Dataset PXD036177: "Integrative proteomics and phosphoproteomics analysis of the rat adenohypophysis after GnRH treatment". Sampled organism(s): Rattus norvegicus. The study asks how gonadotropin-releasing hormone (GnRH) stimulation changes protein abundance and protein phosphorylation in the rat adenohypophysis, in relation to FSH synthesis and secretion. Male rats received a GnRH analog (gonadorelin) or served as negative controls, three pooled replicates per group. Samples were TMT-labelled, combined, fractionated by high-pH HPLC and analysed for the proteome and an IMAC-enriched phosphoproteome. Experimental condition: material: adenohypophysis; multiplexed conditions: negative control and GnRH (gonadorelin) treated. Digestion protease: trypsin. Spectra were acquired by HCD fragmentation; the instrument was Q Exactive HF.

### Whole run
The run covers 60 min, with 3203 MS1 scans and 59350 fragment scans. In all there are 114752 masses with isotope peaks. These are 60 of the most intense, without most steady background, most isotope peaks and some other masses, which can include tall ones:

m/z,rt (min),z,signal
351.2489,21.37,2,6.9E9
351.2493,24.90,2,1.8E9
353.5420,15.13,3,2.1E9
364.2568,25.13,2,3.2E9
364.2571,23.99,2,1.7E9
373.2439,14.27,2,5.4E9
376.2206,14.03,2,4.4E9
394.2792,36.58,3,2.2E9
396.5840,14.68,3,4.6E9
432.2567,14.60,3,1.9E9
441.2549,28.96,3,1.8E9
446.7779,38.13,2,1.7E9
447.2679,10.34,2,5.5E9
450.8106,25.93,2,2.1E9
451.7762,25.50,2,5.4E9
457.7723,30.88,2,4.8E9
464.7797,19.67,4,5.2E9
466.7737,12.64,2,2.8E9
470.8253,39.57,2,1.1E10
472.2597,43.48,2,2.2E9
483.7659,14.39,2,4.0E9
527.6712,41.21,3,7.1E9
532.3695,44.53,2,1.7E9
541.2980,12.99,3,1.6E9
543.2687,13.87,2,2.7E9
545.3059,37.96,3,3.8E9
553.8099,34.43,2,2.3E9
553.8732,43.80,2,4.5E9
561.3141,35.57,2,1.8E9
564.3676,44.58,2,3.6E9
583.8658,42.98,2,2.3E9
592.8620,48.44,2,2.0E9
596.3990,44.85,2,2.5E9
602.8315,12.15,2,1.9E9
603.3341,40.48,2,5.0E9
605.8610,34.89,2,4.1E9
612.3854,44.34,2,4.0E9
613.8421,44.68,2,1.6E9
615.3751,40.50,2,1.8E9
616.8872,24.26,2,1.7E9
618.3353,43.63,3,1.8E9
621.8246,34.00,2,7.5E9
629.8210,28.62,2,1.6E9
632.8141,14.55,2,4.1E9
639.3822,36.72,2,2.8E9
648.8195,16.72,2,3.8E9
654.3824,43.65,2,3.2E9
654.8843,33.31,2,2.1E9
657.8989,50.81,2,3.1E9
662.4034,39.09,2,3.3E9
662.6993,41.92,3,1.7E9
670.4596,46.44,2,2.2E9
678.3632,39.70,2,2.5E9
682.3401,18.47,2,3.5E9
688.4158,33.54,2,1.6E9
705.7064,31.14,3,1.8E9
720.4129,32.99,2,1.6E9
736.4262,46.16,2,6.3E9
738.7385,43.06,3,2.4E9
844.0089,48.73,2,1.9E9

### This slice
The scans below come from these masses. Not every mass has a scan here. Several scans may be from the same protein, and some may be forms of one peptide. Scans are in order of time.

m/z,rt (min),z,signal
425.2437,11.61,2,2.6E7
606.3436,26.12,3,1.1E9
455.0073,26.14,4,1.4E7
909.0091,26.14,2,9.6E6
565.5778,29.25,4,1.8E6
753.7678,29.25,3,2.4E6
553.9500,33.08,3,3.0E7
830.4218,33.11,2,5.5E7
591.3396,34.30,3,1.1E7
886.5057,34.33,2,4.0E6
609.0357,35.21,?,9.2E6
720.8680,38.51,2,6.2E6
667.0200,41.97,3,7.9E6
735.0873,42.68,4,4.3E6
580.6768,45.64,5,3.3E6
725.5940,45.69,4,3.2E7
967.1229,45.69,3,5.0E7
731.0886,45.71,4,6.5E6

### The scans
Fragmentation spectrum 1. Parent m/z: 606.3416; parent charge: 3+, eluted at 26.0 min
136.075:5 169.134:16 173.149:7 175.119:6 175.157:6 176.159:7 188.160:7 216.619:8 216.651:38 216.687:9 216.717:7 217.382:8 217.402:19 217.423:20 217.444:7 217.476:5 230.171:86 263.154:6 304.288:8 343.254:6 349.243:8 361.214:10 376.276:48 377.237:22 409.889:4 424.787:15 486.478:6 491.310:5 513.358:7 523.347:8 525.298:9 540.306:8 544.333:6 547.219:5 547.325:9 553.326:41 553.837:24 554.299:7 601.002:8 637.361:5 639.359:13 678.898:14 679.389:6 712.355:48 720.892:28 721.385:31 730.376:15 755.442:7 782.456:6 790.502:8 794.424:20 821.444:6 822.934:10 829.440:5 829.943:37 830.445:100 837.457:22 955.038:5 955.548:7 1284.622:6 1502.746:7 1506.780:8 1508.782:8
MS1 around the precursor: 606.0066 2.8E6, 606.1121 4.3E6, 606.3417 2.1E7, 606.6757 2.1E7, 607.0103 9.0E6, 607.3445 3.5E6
Candidate sequences:
1) [+229.1629]-FYGDQEK[+229.1629]DK[+229.1629] | firm, 99%
From: Calreticulin (Calr, P18418)
Annotation: 376.28 [y1]; 491.31 [y2]; 424.79 [y3^2+]; 553.33 [y5^2+]; 639.36 [y7^2+]; 720.89 [y8^2+]; 377.24 [b1]; 540.31 [b2]; 712.36 [b4]; 721.39 [b8^2+]; 544.33 [y5-H2O^2+]; 349.24 [a1]; 136.08 [immonium Y]; 230.17 [whole tag]

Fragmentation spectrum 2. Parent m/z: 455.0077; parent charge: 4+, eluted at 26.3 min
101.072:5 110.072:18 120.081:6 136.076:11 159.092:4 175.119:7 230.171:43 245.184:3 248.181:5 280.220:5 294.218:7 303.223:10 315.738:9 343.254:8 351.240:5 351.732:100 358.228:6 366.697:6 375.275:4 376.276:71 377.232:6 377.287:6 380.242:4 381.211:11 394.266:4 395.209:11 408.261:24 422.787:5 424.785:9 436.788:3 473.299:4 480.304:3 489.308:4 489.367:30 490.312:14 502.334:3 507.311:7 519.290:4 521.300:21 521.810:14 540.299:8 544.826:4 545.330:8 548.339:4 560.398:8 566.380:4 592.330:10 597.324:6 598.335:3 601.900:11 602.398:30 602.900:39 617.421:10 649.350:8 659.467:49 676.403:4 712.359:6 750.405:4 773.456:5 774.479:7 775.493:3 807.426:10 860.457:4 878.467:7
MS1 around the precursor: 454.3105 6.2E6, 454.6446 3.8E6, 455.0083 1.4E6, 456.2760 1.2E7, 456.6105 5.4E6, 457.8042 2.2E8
Same neutral mass as scan 1, in a different charge state and at about the same time. Shared peaks include that scan's b1, b2, b4, y1 and y3^2+.
Candidate sequences:
1) [+229.1629]-FYGDQEK[+229.1629]DK[+229.1629] | firm, 99%
From: Calreticulin (Calr, P18418)
Annotation: 376.28 [y1]; 424.79 [y3^2+]; 489.31 [y4^2+]; 377.23 [b1]; 540.30 [b2]; 597.32 [b3]; 712.36 [b4]; 473.30 [y2-H2O]; 480.30 [y4-H2O^2+]; 544.83 [y5-NH3^2+]; 101.07 [immonium Q]; 120.08 [immonium F]; 136.08 [immonium Y]; 230.17 [whole tag]

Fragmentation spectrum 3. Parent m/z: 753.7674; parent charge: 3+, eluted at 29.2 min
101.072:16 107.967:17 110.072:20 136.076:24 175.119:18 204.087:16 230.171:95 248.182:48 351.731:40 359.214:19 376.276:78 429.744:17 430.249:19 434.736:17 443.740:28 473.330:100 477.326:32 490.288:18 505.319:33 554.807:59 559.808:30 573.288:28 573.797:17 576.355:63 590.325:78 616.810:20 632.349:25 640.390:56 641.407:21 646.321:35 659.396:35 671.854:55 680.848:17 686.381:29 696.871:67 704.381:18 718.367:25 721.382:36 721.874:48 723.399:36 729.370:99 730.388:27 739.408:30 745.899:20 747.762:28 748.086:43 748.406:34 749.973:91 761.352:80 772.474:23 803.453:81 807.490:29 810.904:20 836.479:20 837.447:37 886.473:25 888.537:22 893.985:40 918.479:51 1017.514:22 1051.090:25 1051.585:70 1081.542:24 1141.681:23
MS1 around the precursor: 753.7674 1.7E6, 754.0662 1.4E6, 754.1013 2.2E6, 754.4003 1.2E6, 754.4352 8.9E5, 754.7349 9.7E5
Candidate sequences:
1) [+229.1629]-EATDDK[+229.1629]PGVSSQLPK[+229.1629] | firm, 99%
From: Zinc finger and BTB domain containing 21 (Zbtb21, A0A8I5ZPL5)
Annotation: 376.28 [y1]; 473.33 [y2]; 888.54 [y6]; 1141.68 [y9]; 749.97 [y10^2+]; 807.49 [y11^2+]; 359.21 [b1]; 430.25 [b2]; 646.32 [b4]; 761.35 [b5]; 559.81 [b6^2+]; 686.38 [b9^2+]; 837.45 [b12^2+]; 893.99 [b13^2+]; 721.38 [b10-NH3^2+]; 747.76 [precursor-H2O^3+]; 748.09 [precursor-NH3^3+]; 101.07 [immonium Q]; 230.17 [whole tag]

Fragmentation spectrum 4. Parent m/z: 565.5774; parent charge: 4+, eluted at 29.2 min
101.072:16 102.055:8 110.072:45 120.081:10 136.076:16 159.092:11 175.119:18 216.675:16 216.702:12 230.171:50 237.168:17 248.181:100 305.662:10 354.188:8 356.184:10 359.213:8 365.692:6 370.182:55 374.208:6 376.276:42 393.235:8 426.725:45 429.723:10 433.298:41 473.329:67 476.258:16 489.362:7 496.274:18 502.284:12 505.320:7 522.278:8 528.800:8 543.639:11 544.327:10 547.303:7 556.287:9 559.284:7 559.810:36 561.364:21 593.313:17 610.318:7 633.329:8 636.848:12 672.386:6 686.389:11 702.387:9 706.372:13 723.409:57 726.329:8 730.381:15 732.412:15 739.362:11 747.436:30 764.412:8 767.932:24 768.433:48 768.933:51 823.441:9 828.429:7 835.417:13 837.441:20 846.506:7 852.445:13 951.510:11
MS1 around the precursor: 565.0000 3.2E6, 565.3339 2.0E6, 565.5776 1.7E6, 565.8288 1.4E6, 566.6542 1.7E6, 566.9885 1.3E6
The same neutral mass as scan 3, in a different charge state and at about the same time. Shared peaks include scan 3's b1, b6^2+, b12^2+, y1 and y2.
Candidate sequences:
1) [+229.1629]-EATDDK[+229.1629]PGVSSQLPK[+229.1629] | firm, 99%
From: Zinc finger and BTB domain containing 21 (Zbtb21, A0A8I5ZPL5)
Annotation: 376.28 [y1]; 473.33 [y2]; 237.17 [y2^2+]; 359.21 [b1]; 559.81 [b6^2+]; 636.85 [b8^2+]; 837.44 [b12^2+]; 764.41 [b11-H2O^2+]; 828.43 [b12-H2O^2+]; 101.07 [immonium Q]; 102.06 [immonium E]; 230.17 [whole tag]

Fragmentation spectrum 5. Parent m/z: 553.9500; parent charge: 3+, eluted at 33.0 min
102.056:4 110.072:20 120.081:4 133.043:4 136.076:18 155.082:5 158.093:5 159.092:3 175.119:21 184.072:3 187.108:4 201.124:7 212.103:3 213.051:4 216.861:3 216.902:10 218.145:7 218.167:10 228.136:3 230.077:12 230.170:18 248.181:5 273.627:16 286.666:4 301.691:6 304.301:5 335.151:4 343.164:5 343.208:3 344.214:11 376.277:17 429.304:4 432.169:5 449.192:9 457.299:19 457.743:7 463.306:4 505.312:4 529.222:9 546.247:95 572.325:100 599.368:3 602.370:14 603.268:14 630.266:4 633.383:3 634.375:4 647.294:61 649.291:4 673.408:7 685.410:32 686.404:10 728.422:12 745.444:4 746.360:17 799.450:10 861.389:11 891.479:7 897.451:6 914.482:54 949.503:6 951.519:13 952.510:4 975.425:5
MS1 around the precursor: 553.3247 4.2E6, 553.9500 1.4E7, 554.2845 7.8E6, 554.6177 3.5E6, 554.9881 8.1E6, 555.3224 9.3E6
Candidate sequences:
1) [+229.1629]-NIDINDVTPNC[+57.0215]R | firm, 99%
From: 26S proteasome regulatory subunit 8 (Psmc5, P62198)
Annotation: 175.12 [y1]; 335.15 [y2]; 449.19 [y3]; 546.25 [y4]; 273.63 [y4^2+]; 647.29 [y5]; 746.36 [y6]; 861.39 [y7]; 975.43 [y8]; 344.21 [b1]; 457.30 [b2]; 572.33 [b3]; 685.41 [b4]; 799.45 [b5]; 914.48 [b6]; 158.09 [y1-NH3]; 432.17 [y3-NH3]; 529.22 [y4-NH3]; 630.27 [y5-NH3]; 897.45 [b6-NH3]; 429.30 [a2]; 201.12 [int. VT]; 212.10 [int. PN]; 228.14 [int. IN]; 230.08 [int. ND]; 343.16 [int. DIN]; 133.04 [immonium C(cam)]; 230.17 [whole tag]

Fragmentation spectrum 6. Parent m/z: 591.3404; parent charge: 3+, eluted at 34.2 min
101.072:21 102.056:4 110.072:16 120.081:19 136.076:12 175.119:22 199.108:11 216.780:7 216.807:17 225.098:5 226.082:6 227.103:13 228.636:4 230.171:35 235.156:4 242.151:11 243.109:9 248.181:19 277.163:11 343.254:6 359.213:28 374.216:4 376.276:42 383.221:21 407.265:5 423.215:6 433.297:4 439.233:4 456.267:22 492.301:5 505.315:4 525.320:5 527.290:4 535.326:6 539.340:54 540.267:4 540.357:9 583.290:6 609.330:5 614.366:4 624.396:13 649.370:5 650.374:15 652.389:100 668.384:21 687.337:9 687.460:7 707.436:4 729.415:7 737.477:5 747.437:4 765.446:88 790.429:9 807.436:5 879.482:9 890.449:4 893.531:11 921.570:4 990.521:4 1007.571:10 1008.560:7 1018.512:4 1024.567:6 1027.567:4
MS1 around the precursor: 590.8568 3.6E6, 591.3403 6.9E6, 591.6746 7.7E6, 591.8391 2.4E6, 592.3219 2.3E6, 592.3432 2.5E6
Candidate sequences:
1) [+229.1629]-EPPVIQNPEYK[+229.1629] | firm, 99%
From: Calreticulin (Calr, P18418)
Annotation: 376.28 [y1]; 539.34 [y2]; 668.38 [y3]; 383.22 [y4^2+]; 879.48 [y5]; 359.21 [b1]; 456.27 [b2]; 652.39 [b4]; 893.53 [b6]; 1007.57 [b7]; 650.37 [y3-H2O]; 374.22 [y4-H2O^2+]; 525.32 [a3]; 624.40 [a4]; 199.11 [int. PE-CO]; 227.10 [int. PE]; 242.15 [int. IQ]; 243.11 [int. QN]; 407.27 [int. PPVI]; 535.33 [int. PPVIQ]; 649.37 [int. PPVIQN]; 101.07 [immonium Q]; 102.06 [immonium E]; 136.08 [immonium Y]; 230.17 [whole tag]

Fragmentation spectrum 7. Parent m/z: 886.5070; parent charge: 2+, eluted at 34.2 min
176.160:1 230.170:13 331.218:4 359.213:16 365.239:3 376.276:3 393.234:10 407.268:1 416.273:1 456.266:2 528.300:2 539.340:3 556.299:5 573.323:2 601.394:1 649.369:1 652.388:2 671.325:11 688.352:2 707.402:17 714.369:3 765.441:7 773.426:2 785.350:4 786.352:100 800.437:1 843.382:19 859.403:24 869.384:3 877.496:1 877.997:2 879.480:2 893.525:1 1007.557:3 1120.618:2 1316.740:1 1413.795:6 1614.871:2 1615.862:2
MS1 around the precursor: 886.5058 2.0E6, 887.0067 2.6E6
The same neutral mass as scan 6, in a different charge state and at about the same time. Recurring here: that scan's b1, b2, b4, b6, y1, y2 and y5.
Candidate sequences:
1) [+229.1629]-EPPVIQNPEYK[+229.1629] | firm, 99%
From: Calreticulin (Calr, P18418)
Annotation: 376.28 [y1]; 539.34 [y2]; 765.44 [y4]; 879.48 [y5]; 1120.62 [y7]; 1316.74 [y9]; 1413.80 [y10]; 707.40 [y10^2+]; 359.21 [b1]; 456.27 [b2]; 652.39 [b4]; 893.53 [b6]; 331.22 [a1]; 877.50 [precursor-H2O^2+]; 878.00 [precursor-NH3^2+]; 407.27 [int. PPVI]; 649.37 [int. PPVIQN]; 230.17 [whole tag]

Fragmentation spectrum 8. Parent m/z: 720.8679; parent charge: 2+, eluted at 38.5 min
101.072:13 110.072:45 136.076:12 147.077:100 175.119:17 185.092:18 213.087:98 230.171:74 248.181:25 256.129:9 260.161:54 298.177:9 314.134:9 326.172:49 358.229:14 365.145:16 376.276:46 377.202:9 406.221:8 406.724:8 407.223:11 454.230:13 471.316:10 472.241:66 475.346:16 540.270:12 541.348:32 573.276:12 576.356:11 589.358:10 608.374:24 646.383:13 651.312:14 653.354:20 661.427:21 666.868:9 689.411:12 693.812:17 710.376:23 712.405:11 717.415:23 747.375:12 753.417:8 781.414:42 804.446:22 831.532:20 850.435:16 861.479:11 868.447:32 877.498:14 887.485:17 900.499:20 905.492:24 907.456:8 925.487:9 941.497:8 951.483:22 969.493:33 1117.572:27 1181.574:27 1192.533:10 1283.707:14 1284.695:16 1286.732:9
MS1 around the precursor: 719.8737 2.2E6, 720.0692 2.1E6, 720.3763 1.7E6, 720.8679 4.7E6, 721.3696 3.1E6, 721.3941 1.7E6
Candidate sequences:
1) [+229.1629]-M[+15.9949]YLGASTPDLQ | firm, 99%
From: Sulfiredoxin-1 (Srxn1, A6KHM1)
Annotation: 147.08 [y1]; 260.16 [y2]; 472.24 [y4]; 377.20 [b1]; 540.27 [b2]; 653.35 [b3]; 710.38 [b4]; 781.41 [b5]; 868.45 [b6]; 969.49 [b7]; 1181.57 [b9]; 454.23 [y4-H2O]; 589.36 [b3-CH4SO]; 717.42 [b5-CH4SO]; 804.45 [b6-CH4SO]; 850.44 [b6-H2O]; 905.49 [b7-CH4SO]; 951.48 [b7-H2O]; 1117.57 [b9-CH4SO]; 753.42 [a5]; 941.50 [a7]; 314.13 [int. TPD]; 326.17 [int. PDL]; 101.07 [immonium Q]; 136.08 [immonium Y]; 230.17 [whole tag]

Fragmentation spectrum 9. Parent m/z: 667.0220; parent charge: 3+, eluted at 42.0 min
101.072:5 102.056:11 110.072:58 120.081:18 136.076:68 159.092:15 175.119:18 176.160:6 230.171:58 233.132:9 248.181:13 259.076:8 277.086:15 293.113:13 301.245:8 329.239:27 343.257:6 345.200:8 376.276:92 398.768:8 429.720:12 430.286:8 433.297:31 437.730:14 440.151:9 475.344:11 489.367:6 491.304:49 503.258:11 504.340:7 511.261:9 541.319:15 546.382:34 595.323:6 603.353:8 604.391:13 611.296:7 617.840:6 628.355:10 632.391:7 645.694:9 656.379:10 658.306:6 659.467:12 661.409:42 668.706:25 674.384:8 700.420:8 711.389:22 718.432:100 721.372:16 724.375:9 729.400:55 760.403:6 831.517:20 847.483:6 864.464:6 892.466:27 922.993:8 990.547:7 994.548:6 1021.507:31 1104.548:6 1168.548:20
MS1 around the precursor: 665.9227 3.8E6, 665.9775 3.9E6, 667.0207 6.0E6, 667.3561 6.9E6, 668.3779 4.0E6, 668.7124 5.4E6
Candidate sequences:
1) [+229.1629]-VPDSTYEM[+15.9949]IGGLDK[+229.1629] | firm, 99%
From: 26S proteasome regulatory subunit 8 (Psmc5, P62198)
Annotation: 376.28 [y1]; 491.30 [y2]; 604.39 [y3]; 661.41 [y4]; 718.43 [y5]; 831.52 [y6]; 329.24 [b1]; 541.32 [b3]; 628.36 [b4]; 729.40 [b5]; 892.47 [b6]; 1021.51 [b7]; 1168.55 [b8]; 700.42 [y5-H2O]; 711.39 [b5-H2O]; 1104.55 [b8-CH4SO]; 301.25 [a1]; 864.46 [a6]; 259.08 [int. EM[+15.9949]-H2O]; 277.09 [int. EM[+15.9949]]; 293.11 [int. YE]; 440.15 [int. YEM[+15.9949]]; 102.06 [immonium E]; 136.08 [immonium Y]; 230.17 [whole tag]

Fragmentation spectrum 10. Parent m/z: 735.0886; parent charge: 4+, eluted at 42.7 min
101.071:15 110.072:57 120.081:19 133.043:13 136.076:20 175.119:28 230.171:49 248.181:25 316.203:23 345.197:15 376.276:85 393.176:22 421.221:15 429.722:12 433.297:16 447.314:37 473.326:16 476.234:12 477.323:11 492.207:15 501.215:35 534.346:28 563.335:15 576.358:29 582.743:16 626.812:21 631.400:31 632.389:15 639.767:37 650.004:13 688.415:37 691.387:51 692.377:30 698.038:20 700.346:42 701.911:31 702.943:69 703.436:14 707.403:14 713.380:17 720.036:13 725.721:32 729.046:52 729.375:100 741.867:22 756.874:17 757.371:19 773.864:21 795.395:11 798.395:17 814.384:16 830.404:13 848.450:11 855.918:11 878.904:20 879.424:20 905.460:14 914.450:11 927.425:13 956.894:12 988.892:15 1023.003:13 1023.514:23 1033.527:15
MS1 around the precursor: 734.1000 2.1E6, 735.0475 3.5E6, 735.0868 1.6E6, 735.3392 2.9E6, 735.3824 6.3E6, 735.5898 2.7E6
Candidate sequences:
1) [+229.1629]-DMHGDSEYNIM[+15.9949]FGPDIC[+57.0215]GPGTK[+229.1629] with a sodium ion in place of a proton (+21.982 Da); the site is not settled | good, 85%
2) none of these | speculative, 15%
From: Calreticulin (Calr, P18418)
Annotation: 376.28 [y1]; 477.32 [y2]; 534.35 [y3]; 631.40 [y4]; 316.20 [y4^2+]; 688.42 [y5]; 848.45 [y6]; 626.81 [y10^2+]; 700.35 [y11^2+]; 773.86 [y12^2+]; 830.40 [y13^2+]; 345.20 [b1]; 476.23 [b2]; 393.18 [b5^2+]; 501.22 [b7^2+]; 582.74 [b8^2+]; 639.77 [b9^2+]; 988.89 [b15^2+]; 741.87 [y12-CH4SO^2+]; 878.90 [y14-NH3^2+]; 492.21 [b7-H2O^2+]; 110.07 [immonium H]; 120.08 [immonium F]; 133.04 [immonium C(cam)]; 136.08 [immonium Y]; 230.17 [whole tag]

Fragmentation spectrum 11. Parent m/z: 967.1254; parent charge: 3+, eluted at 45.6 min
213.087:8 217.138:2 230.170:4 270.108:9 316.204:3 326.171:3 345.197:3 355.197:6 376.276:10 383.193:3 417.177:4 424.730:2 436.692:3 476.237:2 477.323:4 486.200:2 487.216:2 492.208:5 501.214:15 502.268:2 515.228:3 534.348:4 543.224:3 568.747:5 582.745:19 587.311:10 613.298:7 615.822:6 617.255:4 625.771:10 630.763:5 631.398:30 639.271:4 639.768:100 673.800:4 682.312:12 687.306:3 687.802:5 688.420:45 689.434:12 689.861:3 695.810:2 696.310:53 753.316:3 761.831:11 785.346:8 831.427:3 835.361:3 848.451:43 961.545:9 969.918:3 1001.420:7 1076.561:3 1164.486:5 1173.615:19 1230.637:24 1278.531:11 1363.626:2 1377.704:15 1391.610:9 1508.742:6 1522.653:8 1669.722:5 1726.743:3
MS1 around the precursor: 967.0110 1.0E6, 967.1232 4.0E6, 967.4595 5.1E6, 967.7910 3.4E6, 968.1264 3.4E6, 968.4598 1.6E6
Compared with scan 10, this peptide measures about 37.97 Da lighter. Recurring here: scan 10's b9^2+, y1, y2, y3, y4, y4^2+, y5 and y6. Moved by the same mass, divided by the ion's charge: scan 10's b15^2+ to 969.92.
Candidate sequences:
1) [+229.1629]-DMHGDSEYNIMFGPDIC[+57.0215]GPGTK[+229.1629] | firm, 99%
From: Calreticulin (Calr, P18418)
Annotation: 376.28 [y1]; 477.32 [y2]; 534.35 [y3]; 631.40 [y4]; 316.20 [y4^2+]; 688.42 [y5]; 848.45 [y6]; 424.73 [y6^2+]; 1076.56 [y8]; 1173.62 [y9]; 587.31 [y9^2+]; 1230.64 [y10]; 615.82 [y10^2+]; 1377.70 [y11]; 1508.74 [y12]; 345.20 [b1]; 476.24 [b2]; 613.30 [b3]; 785.35 [b5]; 436.69 [b6^2+]; 1001.42 [b7]; 501.21 [b7^2+]; 1164.49 [b8]; 582.75 [b8^2+]; 1278.53 [b9]; 639.77 [b9^2+]; 1391.61 [b10]; 696.31 [b10^2+]; 1522.65 [b11]; 761.83 [b11^2+]; 1669.72 [b12]; 835.36 [b12^2+]; 1726.74 [b13]; 969.92 [b15^2+]; 831.43 [y6-NH3]; 492.21 [b7-H2O^2+]; 630.76 [b9-H2O^2+]; 687.31 [b10-H2O^2+]; 687.80 [b10-NH3^2+]; 753.32 [b11-NH3^2+]; 1363.63 [a10]; 213.09 [int. PD]; 270.11 [int. GPD]; 326.17 [int. PDI]; 383.19 [int. GPDI]; 417.18 [int. FGPD]; 486.20 [int. PDIC[+57.0215]]; 543.22 [int. PDIC[+57.0215]G]; 230.17 [whole tag]

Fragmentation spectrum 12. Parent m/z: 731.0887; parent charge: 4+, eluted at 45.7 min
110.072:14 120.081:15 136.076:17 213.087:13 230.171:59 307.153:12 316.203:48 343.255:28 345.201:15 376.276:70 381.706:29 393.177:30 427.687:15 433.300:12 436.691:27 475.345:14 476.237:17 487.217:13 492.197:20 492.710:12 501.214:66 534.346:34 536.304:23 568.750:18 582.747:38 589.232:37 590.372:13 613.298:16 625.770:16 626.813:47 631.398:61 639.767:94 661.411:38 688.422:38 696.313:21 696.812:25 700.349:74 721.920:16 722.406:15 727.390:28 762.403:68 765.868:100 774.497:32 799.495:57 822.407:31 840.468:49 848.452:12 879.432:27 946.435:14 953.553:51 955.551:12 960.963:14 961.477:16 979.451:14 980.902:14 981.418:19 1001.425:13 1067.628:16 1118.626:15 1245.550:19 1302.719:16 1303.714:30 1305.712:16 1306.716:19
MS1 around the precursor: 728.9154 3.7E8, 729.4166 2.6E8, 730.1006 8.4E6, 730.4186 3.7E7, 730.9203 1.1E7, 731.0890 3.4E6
Against scan 10, the neutral mass is about 16.00 Da lighter. The peaks in common include that scan's y1, y3, y4, y4^2+, y5, y6, y10^2+ and y11^2+. Shifted by that mass, divided by the ion's charge: scan 10's b15^2+ to 980.90, y12^2+ to 765.87, y13^2+ to 822.41.
Candidate sequences:
1) [+229.1629]-DMHGDSEYNIMFGPDIC[+57.0215]GPGTK[+229.1629] with a sodium ion in place of a proton (+21.982 Da); the site is not settled | good, 90%
From: Calreticulin (Calr, P18418)
Annotation: 376.28 [y1]; 534.35 [y3]; 631.40 [y4]; 316.20 [y4^2+]; 688.42 [y5]; 848.45 [y6]; 626.81 [y10^2+]; 700.35 [y11^2+]; 765.87 [y12^2+]; 822.41 [y13^2+]; 879.43 [y14^2+]; 960.96 [y15^2+]; 345.20 [b1]; 476.24 [b2]; 613.30 [b3]; 307.15 [b3^2+]; 393.18 [b5^2+]; 436.69 [b6^2+]; 1001.43 [b7]; 501.21 [b7^2+]; 582.75 [b8^2+]; 639.77 [b9^2+]; 696.31 [b10^2+]; 980.90 [b15^2+]; 427.69 [b6-H2O^2+]; 110.07 [immonium H]; 120.08 [immonium F]; 136.08 [immonium Y]; 230.17 [whole tag]; 696.81 [b10^2+ M+1]

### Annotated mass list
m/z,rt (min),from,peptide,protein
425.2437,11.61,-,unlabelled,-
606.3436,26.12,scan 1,[+229.1629]-FYGDQEK[+229.1629]DK[+229.1629],Calr
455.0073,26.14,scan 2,[+229.1629]-FYGDQEK[+229.1629]DK[+229.1629],Calr
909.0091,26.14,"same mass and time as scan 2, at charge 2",[+229.1629]-FYGDQEK[+229.1629]DK[+229.1629],Calr
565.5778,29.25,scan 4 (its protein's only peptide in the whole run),[+229.1629]-EATDDK[+229.1629]PGVSSQLPK[+229.1629],Zbtb21 (rests on one peptide)
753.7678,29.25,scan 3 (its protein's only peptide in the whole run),[+229.1629]-EATDDK[+229.1629]PGVSSQLPK[+229.1629],Zbtb21 (rests on one peptide)
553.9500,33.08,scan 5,[+229.1629]-NIDINDVTPNC[+57.0215]R,Psmc5
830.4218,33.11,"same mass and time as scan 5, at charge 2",[+229.1629]-NIDINDVTPNC[+57.0215]R,Psmc5
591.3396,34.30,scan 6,[+229.1629]-EPPVIQNPEYK[+229.1629],Calr
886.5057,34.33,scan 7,[+229.1629]-EPPVIQNPEYK[+229.1629],Calr
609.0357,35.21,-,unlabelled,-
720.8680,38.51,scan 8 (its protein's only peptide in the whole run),[+229.1629]-M[+15.9949]YLGASTPDLQ,Srxn1 (rests on one peptide)
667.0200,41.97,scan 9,[+229.1629]-VPDSTYEM[+15.9949]IGGLDK[+229.1629],Psmc5
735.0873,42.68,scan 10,"[+229.1629]-DMHGDSEYNIM[+15.9949]FGPDIC[+57.0215]GPGTK[+229.1629] plus a sodium ion in place of a proton (+21.982 Da), site not determined",Calr
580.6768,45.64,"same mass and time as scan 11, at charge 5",[+229.1629]-DMHGDSEYNIMFGPDIC[+57.0215]GPGTK[+229.1629],Calr
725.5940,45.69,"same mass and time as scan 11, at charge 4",[+229.1629]-DMHGDSEYNIMFGPDIC[+57.0215]GPGTK[+229.1629],Calr
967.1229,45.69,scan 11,[+229.1629]-DMHGDSEYNIMFGPDIC[+57.0215]GPGTK[+229.1629],Calr
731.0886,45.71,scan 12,"[+229.1629]-DMHGDSEYNIMFGPDIC[+57.0215]GPGTK[+229.1629] plus a sodium ion in place of a proton (+21.982 Da), site not determined",Calr

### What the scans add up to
- Scans 1, 2, 6, 7, 10, 11 and 12: 3 peptides of Calreticulin (Calr, P18418). These scans cover residues 56-64, 121-142 and 262-272 of its 416 residues.
- Scans 5 and 9: 2 peptides of 26S proteasome regulatory subunit 8 (Psmc5, P62198). These scans cover residues 102-113 and 143-156 of its 406 residues.